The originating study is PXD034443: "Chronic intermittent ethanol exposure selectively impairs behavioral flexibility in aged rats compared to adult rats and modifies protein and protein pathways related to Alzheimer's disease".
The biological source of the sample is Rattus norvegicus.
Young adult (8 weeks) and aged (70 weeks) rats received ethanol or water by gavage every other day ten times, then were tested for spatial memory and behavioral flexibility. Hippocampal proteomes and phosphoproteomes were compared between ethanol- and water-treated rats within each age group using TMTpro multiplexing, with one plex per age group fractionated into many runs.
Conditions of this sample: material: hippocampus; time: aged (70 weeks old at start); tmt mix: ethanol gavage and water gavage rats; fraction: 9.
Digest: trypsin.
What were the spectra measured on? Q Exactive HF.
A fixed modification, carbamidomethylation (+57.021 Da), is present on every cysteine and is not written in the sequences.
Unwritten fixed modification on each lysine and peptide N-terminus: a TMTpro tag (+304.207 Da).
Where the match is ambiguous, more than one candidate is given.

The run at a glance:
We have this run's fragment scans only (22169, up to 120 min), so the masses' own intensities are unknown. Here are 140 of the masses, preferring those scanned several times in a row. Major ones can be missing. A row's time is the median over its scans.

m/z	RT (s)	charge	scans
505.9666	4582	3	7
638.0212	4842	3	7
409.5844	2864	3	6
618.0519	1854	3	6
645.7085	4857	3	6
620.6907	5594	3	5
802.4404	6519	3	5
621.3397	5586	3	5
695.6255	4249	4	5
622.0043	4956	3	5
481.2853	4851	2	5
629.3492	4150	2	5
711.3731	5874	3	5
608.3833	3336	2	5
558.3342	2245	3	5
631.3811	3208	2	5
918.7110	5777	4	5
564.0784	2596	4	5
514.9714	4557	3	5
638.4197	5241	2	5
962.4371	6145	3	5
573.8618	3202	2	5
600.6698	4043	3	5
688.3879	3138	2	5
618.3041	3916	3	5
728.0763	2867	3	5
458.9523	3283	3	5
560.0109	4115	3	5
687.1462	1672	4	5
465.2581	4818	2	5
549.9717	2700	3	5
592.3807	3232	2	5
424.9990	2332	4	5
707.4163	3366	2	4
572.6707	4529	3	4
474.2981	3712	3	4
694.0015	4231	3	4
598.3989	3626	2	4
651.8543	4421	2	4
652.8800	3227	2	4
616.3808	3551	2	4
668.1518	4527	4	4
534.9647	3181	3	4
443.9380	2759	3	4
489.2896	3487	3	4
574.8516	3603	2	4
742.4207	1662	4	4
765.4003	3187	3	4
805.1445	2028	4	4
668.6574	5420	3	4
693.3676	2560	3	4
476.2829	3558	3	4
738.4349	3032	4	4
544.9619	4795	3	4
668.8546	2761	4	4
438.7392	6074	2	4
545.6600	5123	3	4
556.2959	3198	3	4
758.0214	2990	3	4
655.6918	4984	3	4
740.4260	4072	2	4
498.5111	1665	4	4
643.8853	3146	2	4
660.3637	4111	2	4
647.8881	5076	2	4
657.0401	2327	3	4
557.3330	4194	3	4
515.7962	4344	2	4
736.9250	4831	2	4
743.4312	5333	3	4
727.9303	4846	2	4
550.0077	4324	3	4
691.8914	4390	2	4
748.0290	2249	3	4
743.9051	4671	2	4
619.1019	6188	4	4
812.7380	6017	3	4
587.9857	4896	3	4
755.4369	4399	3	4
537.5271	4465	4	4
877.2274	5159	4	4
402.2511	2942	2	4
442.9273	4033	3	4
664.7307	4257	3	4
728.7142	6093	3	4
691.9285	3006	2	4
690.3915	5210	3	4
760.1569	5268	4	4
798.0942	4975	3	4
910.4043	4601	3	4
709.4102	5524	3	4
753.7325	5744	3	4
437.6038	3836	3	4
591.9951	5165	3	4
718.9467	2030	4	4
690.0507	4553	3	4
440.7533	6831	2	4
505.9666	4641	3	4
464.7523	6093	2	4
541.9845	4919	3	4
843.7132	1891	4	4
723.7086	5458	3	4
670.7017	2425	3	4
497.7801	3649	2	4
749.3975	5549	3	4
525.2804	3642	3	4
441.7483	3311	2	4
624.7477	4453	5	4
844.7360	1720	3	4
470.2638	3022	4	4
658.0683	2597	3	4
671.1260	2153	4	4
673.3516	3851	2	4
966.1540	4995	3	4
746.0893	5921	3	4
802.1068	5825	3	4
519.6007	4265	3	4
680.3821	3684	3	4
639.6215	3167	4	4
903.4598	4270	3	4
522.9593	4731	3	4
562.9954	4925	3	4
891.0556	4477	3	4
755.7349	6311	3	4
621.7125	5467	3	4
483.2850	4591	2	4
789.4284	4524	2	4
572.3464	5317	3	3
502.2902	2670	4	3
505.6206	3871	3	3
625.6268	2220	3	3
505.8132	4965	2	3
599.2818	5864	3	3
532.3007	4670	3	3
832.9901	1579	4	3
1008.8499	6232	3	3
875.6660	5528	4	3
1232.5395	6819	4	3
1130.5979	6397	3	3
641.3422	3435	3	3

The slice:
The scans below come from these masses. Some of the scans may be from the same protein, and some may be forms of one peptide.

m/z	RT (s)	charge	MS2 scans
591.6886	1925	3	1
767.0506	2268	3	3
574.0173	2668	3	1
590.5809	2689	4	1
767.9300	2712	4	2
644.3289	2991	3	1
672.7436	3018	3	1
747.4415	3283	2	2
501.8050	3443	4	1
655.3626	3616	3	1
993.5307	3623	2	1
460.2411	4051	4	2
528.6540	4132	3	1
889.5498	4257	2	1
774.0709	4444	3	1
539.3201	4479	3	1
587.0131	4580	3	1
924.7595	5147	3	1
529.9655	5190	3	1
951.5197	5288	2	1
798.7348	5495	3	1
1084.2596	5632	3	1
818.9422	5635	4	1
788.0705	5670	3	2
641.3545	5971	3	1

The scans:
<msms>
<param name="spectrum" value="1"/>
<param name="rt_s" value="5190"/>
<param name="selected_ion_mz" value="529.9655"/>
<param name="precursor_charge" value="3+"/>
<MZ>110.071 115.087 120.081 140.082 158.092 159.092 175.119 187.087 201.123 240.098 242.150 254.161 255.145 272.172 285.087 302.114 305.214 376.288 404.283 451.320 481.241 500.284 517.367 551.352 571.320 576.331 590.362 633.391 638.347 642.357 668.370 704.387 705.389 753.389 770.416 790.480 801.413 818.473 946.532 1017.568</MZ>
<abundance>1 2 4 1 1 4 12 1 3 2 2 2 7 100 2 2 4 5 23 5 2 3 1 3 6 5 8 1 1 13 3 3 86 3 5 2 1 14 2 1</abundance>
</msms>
Top candidate: VWDLQAALDPR [very strong]
Ion assignments: 158.092 is y1-NH3, 159.092 is immonium W, 175.119 is y1, 242.150 is internal-LQ, 254.161 is y2-H2O, 255.145 is y2-NH3, 272.172 is y2, 302.114 is internal-WD, 305.214 is cleaved tag, 376.288 is a1, 404.283 is b1, 500.284 is y4, 571.320 is y5, 590.362 is b2, 642.357 is y6, 705.389 is b3, 753.389 is y7-NH3, 770.416 is y7, 790.480 is a4, 818.473 is b4, 946.532 is b5, 1017.568 is b6

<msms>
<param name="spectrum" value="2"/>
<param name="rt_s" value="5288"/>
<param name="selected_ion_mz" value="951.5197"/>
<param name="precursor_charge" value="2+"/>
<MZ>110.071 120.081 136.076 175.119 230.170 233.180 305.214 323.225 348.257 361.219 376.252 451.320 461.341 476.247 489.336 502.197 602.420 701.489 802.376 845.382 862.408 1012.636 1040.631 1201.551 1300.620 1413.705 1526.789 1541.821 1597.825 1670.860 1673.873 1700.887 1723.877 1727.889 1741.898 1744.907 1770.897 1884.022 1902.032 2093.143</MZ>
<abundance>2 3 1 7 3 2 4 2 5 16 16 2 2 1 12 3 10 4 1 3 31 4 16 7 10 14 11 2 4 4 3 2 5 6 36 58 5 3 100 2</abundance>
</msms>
Top candidate: AILVD[Dehydrated]LEPGTMDSVR [weak] / AILVDLE[Dehydrated]PGTMDSVR [very weak]
The peaks do not settle the modification site.
Ion assignments for the first candidate: 175.119 is y1, 305.214 is cleaved tag, 348.257 is a1, 361.219 is y3, 376.252 is b1, 461.341 is a2, 476.247 is y4, 489.336 is b2, 502.197 is internal-PGTMD, 602.420 is b3, 701.489 is b4, 845.382 is y8-NH3, 862.408 is y8, 1012.636 is a7, 1040.631 is b7, 1201.551 is y11, 1300.620 is y12, 1413.705 is y13, 1526.789 is y14, 1541.821 is b12, 1902.032 is precursor

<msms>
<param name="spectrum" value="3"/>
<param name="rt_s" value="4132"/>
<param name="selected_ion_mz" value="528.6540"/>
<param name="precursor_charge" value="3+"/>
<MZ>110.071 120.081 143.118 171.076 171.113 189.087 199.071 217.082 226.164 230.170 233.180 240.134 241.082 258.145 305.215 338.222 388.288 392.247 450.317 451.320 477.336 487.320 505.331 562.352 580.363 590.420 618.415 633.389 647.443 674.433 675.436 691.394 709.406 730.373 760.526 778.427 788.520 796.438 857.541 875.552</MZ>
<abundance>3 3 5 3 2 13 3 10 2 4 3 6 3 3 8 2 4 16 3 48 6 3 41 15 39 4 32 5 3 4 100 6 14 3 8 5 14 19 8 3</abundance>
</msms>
Top candidate: SLLGLSEEK [very strong]
Ion assignments: 143.118 is internal-LG-CO, 171.113 is internal-LG, 189.087 is internal-SE-CO, 199.071 is internal-SE-H2O, 217.082 is internal-SE, 226.164 is y1++, 240.134 is internal-GLS-H2O, 258.145 is internal-GLS, 305.215 is cleaved tag, 392.247 is b1, 451.320 is y1, 477.336 is a2, 487.320 is b2-H2O, 505.331 is b2, 562.352 is y2-H2O, 580.363 is y2, 590.420 is a3, 618.415 is b3, 647.443 is a4, 675.436 is b4, 691.394 is y3-H2O, 709.406 is y3, 760.526 is a5, 778.427 is y4-H2O, 788.520 is b5, 796.438 is y4, 857.541 is b6-H2O, 875.552 is b6

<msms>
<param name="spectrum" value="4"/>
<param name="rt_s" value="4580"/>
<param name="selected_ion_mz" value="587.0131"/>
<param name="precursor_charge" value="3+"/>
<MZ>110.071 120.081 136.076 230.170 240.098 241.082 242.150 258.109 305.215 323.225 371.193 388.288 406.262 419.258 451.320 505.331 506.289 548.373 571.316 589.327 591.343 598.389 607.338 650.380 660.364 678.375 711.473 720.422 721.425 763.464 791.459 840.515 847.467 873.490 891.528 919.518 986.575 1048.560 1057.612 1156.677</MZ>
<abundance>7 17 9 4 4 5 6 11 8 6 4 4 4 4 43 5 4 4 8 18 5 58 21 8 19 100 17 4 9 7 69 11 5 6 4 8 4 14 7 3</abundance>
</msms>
Top candidate: NSTAIQELFK [very strong]
Ion assignments: 120.081 is immonium F, 240.098 is internal-QE-H2O, 242.150 is internal-IQ, 258.109 is internal-QE, 305.215 is cleaved tag, 371.193 is internal-IQE, 419.258 is b1, 451.320 is y1, 506.289 is b2, 589.327 is b3-H2O, 598.389 is y2, 607.338 is b3, 650.380 is a4, 660.364 is b4-H2O, 678.375 is b4, 711.473 is y3, 763.464 is a5, 791.459 is b5, 840.515 is y4, 891.528 is a6, 919.518 is b6, 1048.560 is b7

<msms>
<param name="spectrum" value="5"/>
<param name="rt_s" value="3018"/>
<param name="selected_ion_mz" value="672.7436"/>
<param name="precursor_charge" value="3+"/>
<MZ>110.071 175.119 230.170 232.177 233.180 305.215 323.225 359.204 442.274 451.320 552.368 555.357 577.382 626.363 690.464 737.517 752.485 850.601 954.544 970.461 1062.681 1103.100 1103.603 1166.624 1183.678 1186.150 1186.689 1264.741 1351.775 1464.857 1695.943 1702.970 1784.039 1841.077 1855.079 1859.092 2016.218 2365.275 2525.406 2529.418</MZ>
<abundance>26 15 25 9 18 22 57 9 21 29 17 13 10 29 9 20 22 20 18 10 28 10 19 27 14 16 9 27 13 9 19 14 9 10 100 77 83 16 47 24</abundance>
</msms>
Top candidate: KLPDSN[Deamidated]SLTK [very strong]
Ion assignments: 305.215 is cleaved tag, 451.320 is y1, 552.368 is y2, 737.517 is b1, 752.485 is y4, 850.601 is b2, 954.544 is y6, 1062.681 is b4, 1166.624 is y8, 1264.741 is b6, 1351.775 is b7, 1464.857 is b8, 2016.218 is precursor

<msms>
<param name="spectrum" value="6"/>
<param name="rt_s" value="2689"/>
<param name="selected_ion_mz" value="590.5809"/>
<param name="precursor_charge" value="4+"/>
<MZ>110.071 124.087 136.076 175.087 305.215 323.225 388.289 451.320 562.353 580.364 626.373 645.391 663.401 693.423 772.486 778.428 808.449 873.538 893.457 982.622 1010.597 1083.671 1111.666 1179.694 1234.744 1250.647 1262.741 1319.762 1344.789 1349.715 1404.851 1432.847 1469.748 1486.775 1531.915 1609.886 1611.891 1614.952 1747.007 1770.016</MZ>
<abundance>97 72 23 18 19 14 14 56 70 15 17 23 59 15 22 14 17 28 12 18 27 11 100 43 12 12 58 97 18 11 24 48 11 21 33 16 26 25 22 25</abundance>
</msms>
Top candidate: SGLTPLHVAAHYDNQK [very strong]
Ion assignments: 110.071 is immonium H, 136.076 is immonium Y, 305.215 is cleaved tag, 451.320 is y1, 562.353 is b3, 626.373 is b10++, 645.391 is b4-H2O, 663.401 is b4, 693.423 is y3, 808.449 is y4, 873.538 is b6, 1010.597 is b7, 1250.647 is y8, 1349.715 is y9, 1469.748 is y10-NH3, 1486.775 is y10

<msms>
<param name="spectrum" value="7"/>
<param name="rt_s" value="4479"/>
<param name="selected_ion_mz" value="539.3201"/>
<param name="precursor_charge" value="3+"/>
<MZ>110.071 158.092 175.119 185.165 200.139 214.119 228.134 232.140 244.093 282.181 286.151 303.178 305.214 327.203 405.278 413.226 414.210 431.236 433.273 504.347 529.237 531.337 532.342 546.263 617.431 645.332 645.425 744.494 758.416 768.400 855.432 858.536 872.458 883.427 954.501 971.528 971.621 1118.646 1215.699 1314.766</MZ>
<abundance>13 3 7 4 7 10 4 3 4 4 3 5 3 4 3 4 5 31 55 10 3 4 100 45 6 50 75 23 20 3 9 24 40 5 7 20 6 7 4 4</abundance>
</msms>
Top candidate: QVIVNLVDQAGR [very strong]
Ion assignments: 158.092 is y1-NH3, 175.119 is y1, 200.139 is internal-NL-CO, 214.119 is internal-VN, 228.134 is internal-NL, 232.140 is y2, 244.093 is internal-DQ, 286.151 is y3-NH3, 303.178 is y3, 305.214 is cleaved tag, 327.203 is internal-IVN, 405.278 is a1, 413.226 is y4-H2O, 414.210 is y4-NH3, 431.236 is y4, 433.273 is b1, 504.347 is a2, 529.237 is y5-NH3, 532.342 is b2, 546.263 is y5, 617.431 is a3, 645.332 is y6, 645.425 is b3, 744.494 is b4, 758.416 is y7, 855.432 is y8-NH3, 858.536 is b5, 872.458 is y8, 954.501 is y9-NH3, 971.528 is y9, 971.621 is b6

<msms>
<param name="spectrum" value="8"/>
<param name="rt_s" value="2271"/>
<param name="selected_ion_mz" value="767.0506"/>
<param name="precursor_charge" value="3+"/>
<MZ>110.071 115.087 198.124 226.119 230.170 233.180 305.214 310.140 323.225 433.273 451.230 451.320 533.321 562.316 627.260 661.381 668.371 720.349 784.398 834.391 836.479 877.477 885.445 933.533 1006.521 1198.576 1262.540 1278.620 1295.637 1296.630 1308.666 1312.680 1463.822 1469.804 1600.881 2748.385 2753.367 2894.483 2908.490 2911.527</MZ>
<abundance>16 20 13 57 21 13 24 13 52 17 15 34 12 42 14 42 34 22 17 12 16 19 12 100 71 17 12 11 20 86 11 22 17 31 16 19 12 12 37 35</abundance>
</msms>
Top candidate: QEVSQEPPDTTDGCK [strong]
Ion assignments: 305.214 is cleaved tag, 310.140 is internal-PPD, 433.273 is b1, 451.320 is y1, 562.316 is b2, 627.260 is internal-PPDTTD, 661.381 is b3, 668.371 is y3, 1296.630 is b9-H2O

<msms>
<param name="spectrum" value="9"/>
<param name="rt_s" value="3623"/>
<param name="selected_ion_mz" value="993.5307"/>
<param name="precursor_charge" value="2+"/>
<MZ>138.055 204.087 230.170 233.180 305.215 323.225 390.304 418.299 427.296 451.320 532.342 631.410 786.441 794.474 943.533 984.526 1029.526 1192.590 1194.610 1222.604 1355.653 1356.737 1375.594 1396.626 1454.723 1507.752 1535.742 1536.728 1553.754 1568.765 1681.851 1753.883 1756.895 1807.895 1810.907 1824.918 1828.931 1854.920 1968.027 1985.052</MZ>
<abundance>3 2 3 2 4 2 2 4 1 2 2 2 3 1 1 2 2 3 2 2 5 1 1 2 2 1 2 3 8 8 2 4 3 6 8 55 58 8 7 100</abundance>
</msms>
Top candidate: INVYYNEAAGNK with a sodium ion in place of a proton (+21.982 Da) (unlocalised) [weak]
Ion assignments: 305.215 is cleaved tag, 390.304 is a1, 418.299 is b1, 451.320 is y1, 532.342 is b2, 631.410 is b3, 794.474 is b4, 984.526 is precursor-H2O++, 1029.526 is y7, 1192.590 is y8, 1194.610 is a7, 1222.604 is b7, 1355.653 is y9, 1454.723 is y10, 1507.752 is a11, 1535.742 is b11, 1568.765 is y11

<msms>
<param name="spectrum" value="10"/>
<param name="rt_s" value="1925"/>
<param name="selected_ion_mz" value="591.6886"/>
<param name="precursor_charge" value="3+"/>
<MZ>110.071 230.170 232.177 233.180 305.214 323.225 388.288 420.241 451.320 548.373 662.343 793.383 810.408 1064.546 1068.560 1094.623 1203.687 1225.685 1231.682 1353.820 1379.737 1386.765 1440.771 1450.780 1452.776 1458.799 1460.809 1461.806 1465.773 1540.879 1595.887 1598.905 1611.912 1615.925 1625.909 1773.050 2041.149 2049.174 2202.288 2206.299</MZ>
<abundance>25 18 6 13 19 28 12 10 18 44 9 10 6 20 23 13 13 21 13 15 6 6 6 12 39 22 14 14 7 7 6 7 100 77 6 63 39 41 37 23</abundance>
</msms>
Top candidate: DNQMKPK [strong]
Ion assignments: 305.214 is cleaved tag, 420.241 is b1, 451.320 is y1, 548.373 is y2, 662.343 is b3, 793.383 is b4, 1225.685 is b5, 1353.820 is y6, 1773.050 is precursor

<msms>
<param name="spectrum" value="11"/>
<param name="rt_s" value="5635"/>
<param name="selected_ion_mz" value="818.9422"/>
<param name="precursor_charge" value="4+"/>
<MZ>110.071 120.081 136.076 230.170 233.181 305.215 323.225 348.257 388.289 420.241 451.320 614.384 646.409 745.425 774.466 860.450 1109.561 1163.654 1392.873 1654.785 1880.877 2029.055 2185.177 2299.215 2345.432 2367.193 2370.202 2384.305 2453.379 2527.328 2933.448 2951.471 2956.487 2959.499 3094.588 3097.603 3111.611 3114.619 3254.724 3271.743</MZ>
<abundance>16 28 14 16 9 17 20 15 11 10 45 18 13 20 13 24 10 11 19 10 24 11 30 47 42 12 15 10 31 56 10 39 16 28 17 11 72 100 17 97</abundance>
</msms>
Top candidate: no confident match

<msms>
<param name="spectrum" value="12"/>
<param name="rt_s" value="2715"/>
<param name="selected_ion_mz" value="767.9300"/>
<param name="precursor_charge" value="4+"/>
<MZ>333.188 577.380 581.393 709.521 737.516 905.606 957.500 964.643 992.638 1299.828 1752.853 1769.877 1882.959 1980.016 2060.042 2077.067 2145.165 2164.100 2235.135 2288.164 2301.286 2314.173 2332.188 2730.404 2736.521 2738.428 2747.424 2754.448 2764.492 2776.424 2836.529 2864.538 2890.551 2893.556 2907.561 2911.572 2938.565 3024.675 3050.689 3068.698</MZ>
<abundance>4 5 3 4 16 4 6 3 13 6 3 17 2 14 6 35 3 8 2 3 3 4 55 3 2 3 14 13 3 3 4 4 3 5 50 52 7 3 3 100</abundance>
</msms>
Top candidate: KPASPPLPSSQQERPSLTPETGR [strong]
Ion assignments: 333.188 is y3, 709.521 is a1, 737.516 is b1, 905.606 is b3, 957.500 is y9, 964.643 is a4, 992.638 is b4, 1299.828 is b7, 1752.853 is y16-NH3, 1769.877 is y16, 1882.959 is y17, 1980.016 is y18, 2060.042 is y19-NH3, 2077.067 is y19, 2164.100 is y20, 2235.135 is y21, 2314.173 is y22-H2O, 2332.188 is y22, 2736.521 is b20, 3068.698 is precursor

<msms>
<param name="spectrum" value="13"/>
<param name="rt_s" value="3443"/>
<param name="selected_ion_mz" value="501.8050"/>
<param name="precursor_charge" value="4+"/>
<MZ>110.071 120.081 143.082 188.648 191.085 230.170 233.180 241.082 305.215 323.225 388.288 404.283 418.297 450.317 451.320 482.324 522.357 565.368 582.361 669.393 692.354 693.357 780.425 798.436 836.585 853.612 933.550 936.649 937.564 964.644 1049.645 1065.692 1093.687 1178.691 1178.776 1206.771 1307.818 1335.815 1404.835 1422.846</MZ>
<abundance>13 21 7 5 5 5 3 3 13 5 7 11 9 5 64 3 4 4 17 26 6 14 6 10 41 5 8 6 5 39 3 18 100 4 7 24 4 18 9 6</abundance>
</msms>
Top candidate: VKQELESMK [very strong]
Ion assignments: 305.215 is cleaved tag, 404.283 is b1, 451.320 is y1, 582.361 is y2, 669.393 is y3, 780.425 is y4-H2O, 798.436 is y4, 836.585 is b2, 936.649 is a3, 964.644 is b3, 1065.692 is a4, 1093.687 is b4, 1178.776 is a5, 1206.771 is b5, 1307.818 is a6, 1335.815 is b6, 1404.835 is b7-H2O, 1422.846 is b7

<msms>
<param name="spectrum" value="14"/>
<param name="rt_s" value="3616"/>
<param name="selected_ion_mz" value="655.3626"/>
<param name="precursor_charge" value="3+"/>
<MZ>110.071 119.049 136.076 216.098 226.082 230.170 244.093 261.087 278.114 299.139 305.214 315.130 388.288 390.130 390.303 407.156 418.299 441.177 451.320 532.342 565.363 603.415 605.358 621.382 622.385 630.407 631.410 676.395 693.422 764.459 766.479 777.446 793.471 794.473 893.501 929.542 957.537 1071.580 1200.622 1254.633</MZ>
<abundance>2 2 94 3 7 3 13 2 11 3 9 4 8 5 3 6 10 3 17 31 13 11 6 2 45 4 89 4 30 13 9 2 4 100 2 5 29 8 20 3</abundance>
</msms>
Top candidate: INVYYNEAAGNK [very strong]
Ion assignments: 136.076 is immonium Y, 216.098 is internal-NE-CO, 226.082 is internal-NE-H2O, 244.093 is internal-NE, 278.114 is internal-YN, 305.214 is cleaved tag, 315.130 is internal-NEA, 390.303 is a1, 407.156 is internal-YNE, 418.299 is b1, 441.177 is internal-YYN, 451.320 is y1, 532.342 is b2, 565.363 is y2, 603.415 is a3, 605.358 is y3-NH3, 622.385 is y3, 631.410 is b3, 676.395 is y4-NH3, 693.422 is y4, 764.459 is y5, 766.479 is a4, 777.446 is b4-NH3, 794.473 is b4, 893.501 is y6, 929.542 is a5, 957.537 is b5, 1071.580 is b6, 1200.622 is b7, 1254.633 is b8-NH3

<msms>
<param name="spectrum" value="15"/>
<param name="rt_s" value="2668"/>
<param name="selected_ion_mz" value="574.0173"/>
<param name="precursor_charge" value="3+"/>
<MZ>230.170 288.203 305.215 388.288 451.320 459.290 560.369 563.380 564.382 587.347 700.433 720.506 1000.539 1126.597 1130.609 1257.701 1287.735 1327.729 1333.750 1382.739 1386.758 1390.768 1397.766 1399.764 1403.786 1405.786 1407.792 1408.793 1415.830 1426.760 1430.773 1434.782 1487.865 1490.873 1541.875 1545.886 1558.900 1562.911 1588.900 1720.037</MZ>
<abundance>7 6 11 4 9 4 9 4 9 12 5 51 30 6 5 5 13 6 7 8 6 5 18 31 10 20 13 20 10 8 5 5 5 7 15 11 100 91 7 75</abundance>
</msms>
Top candidate: PGQLNADLRK [very strong]
Ion assignments: 305.215 is cleaved tag, 451.320 is y1, 459.290 is b2, 587.347 is b3, 700.433 is b4, 720.506 is y3, 1000.539 is b7, 1720.037 is precursor

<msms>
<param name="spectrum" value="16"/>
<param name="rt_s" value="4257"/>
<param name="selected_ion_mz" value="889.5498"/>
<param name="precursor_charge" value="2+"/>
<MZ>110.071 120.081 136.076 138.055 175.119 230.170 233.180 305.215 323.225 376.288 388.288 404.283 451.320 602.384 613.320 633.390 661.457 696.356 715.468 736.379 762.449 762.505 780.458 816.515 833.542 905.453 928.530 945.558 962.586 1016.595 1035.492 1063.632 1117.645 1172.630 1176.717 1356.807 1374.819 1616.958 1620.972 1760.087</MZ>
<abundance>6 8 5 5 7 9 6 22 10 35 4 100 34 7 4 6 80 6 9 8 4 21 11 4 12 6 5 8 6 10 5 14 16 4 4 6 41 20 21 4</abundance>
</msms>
Top candidate: VPTITEATPIK [very strong]
Ion assignments: 305.215 is cleaved tag, 376.288 is a1, 404.283 is b1, 451.320 is y1, 602.384 is b3, 613.320 is internal-PTITEA, 661.457 is y3, 715.468 is b4, 762.505 is y4, 816.515 is b5, 833.542 is y5, 945.558 is b6, 962.586 is y6, 1016.595 is b7, 1063.632 is y7, 1117.645 is b8, 1176.717 is y8, 1356.807 is y10-H2O, 1374.819 is y10

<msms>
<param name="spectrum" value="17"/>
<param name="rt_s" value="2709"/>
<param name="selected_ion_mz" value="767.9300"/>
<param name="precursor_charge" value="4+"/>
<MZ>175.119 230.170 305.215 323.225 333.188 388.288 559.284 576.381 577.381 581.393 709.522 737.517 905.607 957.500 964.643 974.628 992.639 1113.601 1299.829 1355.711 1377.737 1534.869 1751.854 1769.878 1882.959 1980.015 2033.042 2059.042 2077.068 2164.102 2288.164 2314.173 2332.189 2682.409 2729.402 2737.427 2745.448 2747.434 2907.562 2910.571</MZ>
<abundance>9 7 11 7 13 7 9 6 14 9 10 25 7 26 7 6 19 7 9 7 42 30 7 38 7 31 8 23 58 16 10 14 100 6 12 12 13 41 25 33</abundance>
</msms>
The same precursor as scan 12 and at about the same time. Shared peaks include that scan's y3, y9, y16, y17, y18, y19, y20 and y22.
Top candidate: KPASPPLPSSQQERPSLTPETGR [very strong]
Ion assignments: 175.119 is y1, 305.215 is cleaved tag, 333.188 is y3, 559.284 is y5, 709.522 is a1, 737.517 is b1, 905.607 is b3, 957.500 is y9, 964.643 is a4, 974.628 is b4-H2O, 992.639 is b4, 1113.601 is y10, 1299.829 is b7, 1751.854 is y16-H2O, 1769.878 is y16, 1882.959 is y17, 1980.015 is y18, 2059.042 is y19-H2O, 2077.068 is y19, 2164.102 is y20, 2314.173 is y22-H2O, 2332.189 is y22

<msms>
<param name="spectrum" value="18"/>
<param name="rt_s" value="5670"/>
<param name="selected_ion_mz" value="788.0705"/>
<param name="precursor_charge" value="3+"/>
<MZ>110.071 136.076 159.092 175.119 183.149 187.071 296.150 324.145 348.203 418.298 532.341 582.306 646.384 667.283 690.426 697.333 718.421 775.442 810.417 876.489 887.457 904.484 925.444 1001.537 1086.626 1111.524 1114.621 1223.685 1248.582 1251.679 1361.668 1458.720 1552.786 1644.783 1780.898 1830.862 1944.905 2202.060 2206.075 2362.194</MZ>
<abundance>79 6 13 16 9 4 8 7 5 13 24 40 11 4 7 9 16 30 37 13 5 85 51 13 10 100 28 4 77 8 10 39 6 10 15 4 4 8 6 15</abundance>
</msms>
Top candidate: LNWGEPIHWDLDMYIR [very strong]
Ion assignments: 110.071 is immonium H, 136.076 is immonium Y, 159.092 is immonium W, 175.119 is y1, 187.071 is internal-GE, 296.150 is internal-HW-CO, 324.145 is internal-HW, 348.203 is internal-PIH, 418.298 is b1, 532.341 is b2, 582.306 is y4, 690.426 is a3, 697.333 is y5, 718.421 is b3, 775.442 is b4, 810.417 is y6, 876.489 is a5, 887.457 is b5-NH3, 904.484 is b5, 925.444 is y7, 1001.537 is b6, 1086.626 is a7, 1111.524 is y8, 1114.621 is b7, 1223.685 is a8, 1248.582 is y9, 1251.679 is b8, 1361.668 is y10, 1458.720 is y11, 1552.786 is b10, 1644.783 is y13, 1780.898 is b12, 1830.862 is y14, 1944.905 is y15, 2362.194 is precursor

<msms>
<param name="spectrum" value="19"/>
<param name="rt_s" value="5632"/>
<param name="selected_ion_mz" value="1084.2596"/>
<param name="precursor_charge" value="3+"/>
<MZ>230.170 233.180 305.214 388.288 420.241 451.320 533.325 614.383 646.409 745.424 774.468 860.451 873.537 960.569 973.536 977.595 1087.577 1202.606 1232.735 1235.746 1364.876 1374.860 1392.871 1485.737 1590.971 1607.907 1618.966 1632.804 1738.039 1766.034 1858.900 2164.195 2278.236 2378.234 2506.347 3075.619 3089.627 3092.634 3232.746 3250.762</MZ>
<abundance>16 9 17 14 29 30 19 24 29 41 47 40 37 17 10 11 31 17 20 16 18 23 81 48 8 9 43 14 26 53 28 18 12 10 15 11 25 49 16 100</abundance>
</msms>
Top candidate: DLLQVSKPEFPWDNIDMYK [very strong]
Ion assignments: 305.214 is cleaved tag, 420.241 is b1, 451.320 is y1, 533.325 is b2, 614.383 is y2, 646.409 is b3, 745.424 is y3, 774.468 is b4, 860.451 is y4, 873.537 is b5, 960.569 is b6, 973.536 is y5, 1087.577 is y6, 1202.606 is y7, 1364.876 is a7, 1374.860 is b7-H2O, 1392.871 is b7, 1485.737 is y9, 1590.971 is a9, 1618.966 is b9, 1632.804 is y10, 1738.039 is a10, 1766.034 is b10, 1858.900 is y12, 2164.195 is b13, 2278.236 is b14, 2378.234 is y14, 2506.347 is b16, 3250.762 is precursor

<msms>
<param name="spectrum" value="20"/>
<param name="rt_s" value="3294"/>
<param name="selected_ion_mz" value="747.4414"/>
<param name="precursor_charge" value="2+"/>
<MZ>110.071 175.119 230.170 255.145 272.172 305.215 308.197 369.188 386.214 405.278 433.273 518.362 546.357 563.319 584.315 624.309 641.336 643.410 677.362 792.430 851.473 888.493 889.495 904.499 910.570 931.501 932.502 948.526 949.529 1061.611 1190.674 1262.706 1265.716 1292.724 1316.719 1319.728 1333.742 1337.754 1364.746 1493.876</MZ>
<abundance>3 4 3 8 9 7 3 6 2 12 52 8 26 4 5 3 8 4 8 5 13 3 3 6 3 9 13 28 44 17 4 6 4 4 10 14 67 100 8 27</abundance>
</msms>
Top candidate: QLPPLGPTNPR [very strong]
Ion assignments: 175.119 is y1, 255.145 is y2-NH3, 272.172 is y2, 305.215 is cleaved tag, 308.197 is internal-LPP, 369.188 is y3-NH3, 386.214 is y3, 405.278 is a1, 433.273 is b1, 518.362 is a2, 546.357 is b2, 563.319 is internal-PPLGPT, 584.315 is y5, 624.309 is y6-NH3, 641.336 is y6, 643.410 is b3, 851.473 is y8, 910.570 is b6, 931.501 is y9-NH3, 948.526 is y9, 1061.611 is y10, 1493.876 is precursor

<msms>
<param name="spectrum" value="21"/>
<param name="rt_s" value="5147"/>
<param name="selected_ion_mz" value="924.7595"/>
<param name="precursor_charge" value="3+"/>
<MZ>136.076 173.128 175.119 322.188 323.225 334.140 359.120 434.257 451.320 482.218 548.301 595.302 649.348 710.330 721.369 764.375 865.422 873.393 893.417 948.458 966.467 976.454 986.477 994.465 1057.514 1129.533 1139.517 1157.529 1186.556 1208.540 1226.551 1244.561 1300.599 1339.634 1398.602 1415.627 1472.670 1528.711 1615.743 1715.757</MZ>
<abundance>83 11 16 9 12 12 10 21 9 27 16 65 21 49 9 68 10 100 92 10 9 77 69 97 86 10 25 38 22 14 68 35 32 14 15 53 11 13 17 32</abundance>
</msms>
Top candidate: ENTDETYSIDNEALYDICFR [very strong]
Ion assignments: 136.076 is immonium Y, 175.119 is y1, 322.188 is y2, 359.120 is internal-DNE, 434.257 is b1, 482.218 is y3, 548.301 is b2, 595.302 is y4, 649.348 is b3, 710.330 is y5, 764.375 is b4, 865.422 is a5, 873.393 is y6, 893.417 is b5, 966.467 is a6, 976.454 is b6-H2O, 986.477 is y7, 994.465 is b6, 1057.514 is y8, 1129.533 is a7, 1139.517 is b7-H2O, 1157.529 is b7, 1186.556 is y9, 1226.551 is b8-H2O, 1244.561 is b8, 1300.599 is y10, 1339.634 is b9-H2O, 1398.602 is y11-NH3, 1415.627 is y11, 1472.670 is b10, 1528.711 is y12, 1615.743 is y13, 1715.757 is b12

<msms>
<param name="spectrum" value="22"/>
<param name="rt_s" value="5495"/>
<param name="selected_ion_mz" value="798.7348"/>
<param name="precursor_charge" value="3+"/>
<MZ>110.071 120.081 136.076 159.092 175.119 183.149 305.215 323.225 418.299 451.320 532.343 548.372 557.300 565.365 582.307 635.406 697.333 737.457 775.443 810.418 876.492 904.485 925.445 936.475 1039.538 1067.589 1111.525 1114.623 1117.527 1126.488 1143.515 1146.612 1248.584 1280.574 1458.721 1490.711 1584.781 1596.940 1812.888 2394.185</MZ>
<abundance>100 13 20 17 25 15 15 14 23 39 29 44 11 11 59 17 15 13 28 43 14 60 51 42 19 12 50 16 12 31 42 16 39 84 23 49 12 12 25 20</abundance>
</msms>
Compared with scan 18, the neutral mass is about 31.99 Da heavier. The peaks in common include scan 18's b4, b5, b7, y1, y4, y5, y6 and y7. Shifted by that mass: scan 18's b10 to 1584.781, b12 to 1812.888, y8 to 1143.515, y9 to 1280.574, y11 to 1490.711.
Top candidate: LNWGEPIHW[Dioxidation]DLDMYIR [strong]
Ion assignments: 110.071 is immonium H, 136.076 is immonium Y, 159.092 is immonium W, 175.119 is y1, 305.215 is cleaved tag, 418.299 is b1, 532.343 is b2, 582.307 is y4, 697.333 is y5, 775.443 is b4, 810.418 is y6, 876.492 is a5, 904.485 is b5, 925.445 is y7, 1114.623 is b7, 1126.488 is y8-NH3, 1143.515 is y8, 1280.574 is y9, 1490.711 is y11, 1584.781 is b10, 1812.888 is b12, 2394.185 is precursor

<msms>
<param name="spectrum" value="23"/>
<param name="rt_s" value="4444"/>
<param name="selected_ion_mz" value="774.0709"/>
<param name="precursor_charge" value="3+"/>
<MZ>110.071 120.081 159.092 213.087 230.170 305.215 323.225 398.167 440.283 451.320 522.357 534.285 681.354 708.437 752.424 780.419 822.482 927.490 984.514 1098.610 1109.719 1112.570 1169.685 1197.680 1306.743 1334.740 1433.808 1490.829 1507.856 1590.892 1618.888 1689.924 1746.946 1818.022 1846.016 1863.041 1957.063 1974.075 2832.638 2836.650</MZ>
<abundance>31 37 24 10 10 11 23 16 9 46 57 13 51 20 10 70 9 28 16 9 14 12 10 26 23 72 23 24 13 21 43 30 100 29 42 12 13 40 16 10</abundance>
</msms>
Top candidate: DNFVFGQSGAGNNWAK [very strong]
Ion assignments: 120.081 is immonium F, 159.092 is immonium W, 305.215 is cleaved tag, 451.320 is y1, 522.357 is y2, 534.285 is b2, 681.354 is b3, 708.437 is y3, 752.424 is a4, 780.419 is b4, 822.482 is y4, 927.490 is b5, 984.514 is b6, 1112.570 is b7

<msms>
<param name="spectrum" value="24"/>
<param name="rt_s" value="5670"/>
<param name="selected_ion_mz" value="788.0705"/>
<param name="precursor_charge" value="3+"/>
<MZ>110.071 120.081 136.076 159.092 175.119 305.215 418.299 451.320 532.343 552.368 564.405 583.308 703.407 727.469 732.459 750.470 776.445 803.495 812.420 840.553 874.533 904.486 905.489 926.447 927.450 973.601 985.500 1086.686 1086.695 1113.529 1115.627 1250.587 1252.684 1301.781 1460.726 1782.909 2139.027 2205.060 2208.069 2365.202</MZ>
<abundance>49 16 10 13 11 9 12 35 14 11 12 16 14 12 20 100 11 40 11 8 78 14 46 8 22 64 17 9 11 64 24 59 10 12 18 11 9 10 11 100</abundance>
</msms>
Same precursor as scan 18 and at about the same time. The peaks in common include that scan's b1, b2, b5 and y1.
Top candidate: LNWGEPIHWDLDMYIR [strong]
Ion assignments: 110.071 is immonium H, 136.076 is immonium Y, 159.092 is immonium W, 175.119 is y1, 305.215 is cleaved tag, 418.299 is b1, 532.343 is b2, 904.486 is b5

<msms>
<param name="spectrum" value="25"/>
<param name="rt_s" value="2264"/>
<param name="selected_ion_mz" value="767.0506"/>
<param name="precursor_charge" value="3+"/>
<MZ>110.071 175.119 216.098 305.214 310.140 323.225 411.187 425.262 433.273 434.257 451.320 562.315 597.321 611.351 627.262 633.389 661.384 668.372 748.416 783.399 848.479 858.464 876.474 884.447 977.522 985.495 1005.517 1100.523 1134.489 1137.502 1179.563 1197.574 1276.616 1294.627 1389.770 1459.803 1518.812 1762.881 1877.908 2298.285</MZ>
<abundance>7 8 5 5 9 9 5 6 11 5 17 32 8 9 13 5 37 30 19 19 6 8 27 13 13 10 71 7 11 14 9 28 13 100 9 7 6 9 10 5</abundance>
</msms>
The same precursor as scan 8 and at about the same time. The peaks in common include scan 8's b1, b2, b3, y1 and y3.
Top candidate: QEVSQEPPDTTDGCK [very strong]
Ion assignments: 216.098 is internal-SQ, 305.214 is cleaved tag, 310.140 is internal-PPD, 411.187 is internal-PPDT, 433.273 is b1, 451.320 is y1, 562.315 is b2, 611.351 is y2, 627.262 is internal-PPDTTD, 633.389 is a3, 661.384 is b3, 668.372 is y3, 748.416 is b4, 783.399 is y4, 848.479 is a5, 858.464 is b5-H2O, 876.474 is b5, 884.447 is y5, 977.522 is a6, 985.495 is y6, 1005.517 is b6, 1100.523 is y7, 1179.563 is y8-H2O, 1197.574 is y8, 1276.616 is y9-H2O, 1294.627 is y9

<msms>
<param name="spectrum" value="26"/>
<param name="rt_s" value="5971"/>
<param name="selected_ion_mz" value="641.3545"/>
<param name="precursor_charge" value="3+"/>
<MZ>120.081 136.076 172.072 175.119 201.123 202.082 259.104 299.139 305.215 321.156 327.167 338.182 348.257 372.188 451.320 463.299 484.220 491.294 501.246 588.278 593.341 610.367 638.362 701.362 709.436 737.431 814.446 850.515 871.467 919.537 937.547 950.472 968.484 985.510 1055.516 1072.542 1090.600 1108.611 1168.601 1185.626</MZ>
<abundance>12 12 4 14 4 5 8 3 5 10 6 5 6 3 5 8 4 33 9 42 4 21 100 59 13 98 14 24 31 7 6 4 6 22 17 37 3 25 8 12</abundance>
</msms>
Top candidate: WFVLSNGLLSYYR [very strong]
Ion assignments: 120.081 is immonium F, 136.076 is immonium Y, 172.072 is internal-NG, 175.119 is y1, 201.123 is internal-LS, 202.082 is internal-SN, 259.104 is internal-SNG, 305.215 is cleaved tag, 321.156 is y2-NH3, 338.182 is y2, 372.188 is internal-LSNG, 463.299 is a1, 484.220 is y3-NH3, 491.294 is b1, 501.246 is y3, 588.278 is y4, 610.367 is a2, 638.362 is b2, 701.362 is y5, 709.436 is a3, 737.431 is b3, 814.446 is y6, 850.515 is b4, 871.467 is y7, 919.537 is b5-H2O, 937.547 is b5, 968.484 is y8-NH3, 985.510 is y8, 1055.516 is y9-NH3, 1072.542 is y9, 1090.600 is b7-H2O, 1108.611 is b7, 1168.601 is y10-NH3, 1185.626 is y10

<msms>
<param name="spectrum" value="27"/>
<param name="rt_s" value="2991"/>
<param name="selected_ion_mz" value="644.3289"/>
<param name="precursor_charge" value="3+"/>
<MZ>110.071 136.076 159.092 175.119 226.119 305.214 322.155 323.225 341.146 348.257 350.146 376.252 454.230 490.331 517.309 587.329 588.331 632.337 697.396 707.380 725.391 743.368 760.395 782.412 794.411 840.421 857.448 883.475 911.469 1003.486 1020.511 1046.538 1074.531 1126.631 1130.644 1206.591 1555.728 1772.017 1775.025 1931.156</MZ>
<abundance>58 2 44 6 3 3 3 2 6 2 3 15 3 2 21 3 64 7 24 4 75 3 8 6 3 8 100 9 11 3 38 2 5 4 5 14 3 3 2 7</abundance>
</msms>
Top candidate: APDHWYPQDLQTR [very strong]
Ion assignments: 110.071 is immonium H, 136.076 is immonium Y, 159.092 is immonium W, 175.119 is y1, 226.119 is internal-PQ, 305.214 is cleaved tag, 341.146 is internal-PQD, 348.257 is a1, 350.146 is internal-PDH, 376.252 is b1, 454.230 is internal-PQDL, 517.309 is y4, 588.331 is b3, 632.337 is y5, 697.396 is a4, 707.380 is b4-H2O, 725.391 is b4, 743.368 is y6-NH3, 760.395 is y6, 840.421 is y7-NH3, 857.448 is y7, 883.475 is a5, 911.469 is b5, 1003.486 is y8-NH3, 1020.511 is y8, 1046.538 is a6, 1074.531 is b6, 1206.591 is y9, 1555.728 is y12

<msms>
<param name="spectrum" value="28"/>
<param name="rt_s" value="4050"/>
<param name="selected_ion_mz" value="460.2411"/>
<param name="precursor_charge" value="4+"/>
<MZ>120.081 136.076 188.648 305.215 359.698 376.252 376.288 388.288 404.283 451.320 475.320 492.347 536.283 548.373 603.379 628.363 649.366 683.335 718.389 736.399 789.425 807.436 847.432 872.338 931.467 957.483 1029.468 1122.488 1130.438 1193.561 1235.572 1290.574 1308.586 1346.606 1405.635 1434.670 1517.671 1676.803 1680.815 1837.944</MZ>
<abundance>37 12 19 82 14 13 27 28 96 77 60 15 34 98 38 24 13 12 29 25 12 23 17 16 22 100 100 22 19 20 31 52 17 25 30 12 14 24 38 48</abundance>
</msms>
Top candidate: unidentified

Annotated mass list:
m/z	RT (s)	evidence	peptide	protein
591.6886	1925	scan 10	DNQMKPK	Ank3
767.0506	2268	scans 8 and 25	QEVSQEPPDTTDGCK	Cracd
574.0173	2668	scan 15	PGQLNADLRK	Tubb2a (or a close relative)
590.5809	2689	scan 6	SGLTPLHVAAHYDNQK	Ank3
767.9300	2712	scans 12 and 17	KPASPPLPSSQQERPSLTPETGR	Cracd
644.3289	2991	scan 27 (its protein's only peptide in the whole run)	APDHWYPQDLQTR	Gstt3 (rests on one peptide)
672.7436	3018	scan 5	KLPDSN[Deamidated]SLTK	Ank3
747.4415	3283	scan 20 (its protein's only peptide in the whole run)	QLPPLGPTNPR	Syngap1 (or a close relative) (rests on one peptide)
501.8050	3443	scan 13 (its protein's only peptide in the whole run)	VKQELESMK	Erc1 (rests on one peptide)
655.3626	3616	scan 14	INVYYNEAAGNK	Tubb2a
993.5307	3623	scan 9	INVYYNEAAGNK with a sodium ion in place of a proton (+21.982 Da); the site is not settled (only a guess)	Tubb2a, if the peptide is right
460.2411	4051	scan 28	not assigned	-
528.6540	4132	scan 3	SLLGLSEEK	Cracd
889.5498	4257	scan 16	VPTITEATPIK	Ank3
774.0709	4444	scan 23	DNFVFGQSGAGNNWAK	Tubb2a (or a close relative)
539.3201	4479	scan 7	QVIVNLVDQAGR	Inpp5f
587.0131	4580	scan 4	NSTAIQELFK	Tubb2a (or a close relative)
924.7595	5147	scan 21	ENTDETYSIDNEALYDICFR	Tubb2a
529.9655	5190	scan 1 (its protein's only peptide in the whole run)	VWDLQAALDPR	Fbxw11 (rests on one peptide)
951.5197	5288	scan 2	AILVD[Dehydrated]LEPGTMDSVR (site uncertain)	Tubb2a (or a close relative)
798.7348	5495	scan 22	LNWGEPIHW[Dioxidation]DLDMYIR	Ndufb8
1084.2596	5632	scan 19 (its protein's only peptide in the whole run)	DLLQVSKPEFPWDNIDMYK	Penk (rests on one peptide)
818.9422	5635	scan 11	not assigned	-
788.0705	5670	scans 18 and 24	LNWGEPIHWDLDMYIR	Ndufb8
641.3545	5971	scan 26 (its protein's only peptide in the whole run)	WFVLSNGLLSYYR	Osbp (rests on one peptide)

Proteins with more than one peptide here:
- Scans 2, 4, 14, 15, 21 and 23: 6 peptides of Tubulin beta-2A chain (Tubb2a, P85108). These scans cover residues 47-58, 63-77, 88-103, 194-213, 243-252 and 370-379 of its 445 residues. 4 of the peptides could also come from a close relative. Scan 9 may belong here too.
- Scans 3, 8, 12, 17 and 25: 3 peptides of Capping protein inhibiting regulator of actin dynamics (Cracd, A0ABK0LCY4). These scans cover residues 733-741, 883-897 and 1142-1164 of its 1336 residues.
- Scans 5, 6, 10 and 16: 4 peptides of Ankyrin-3 (Ank3, O70511). These scans cover residues 605-620, 1601-1611, 1838-1847 and 2310-2316 of its 2622 residues.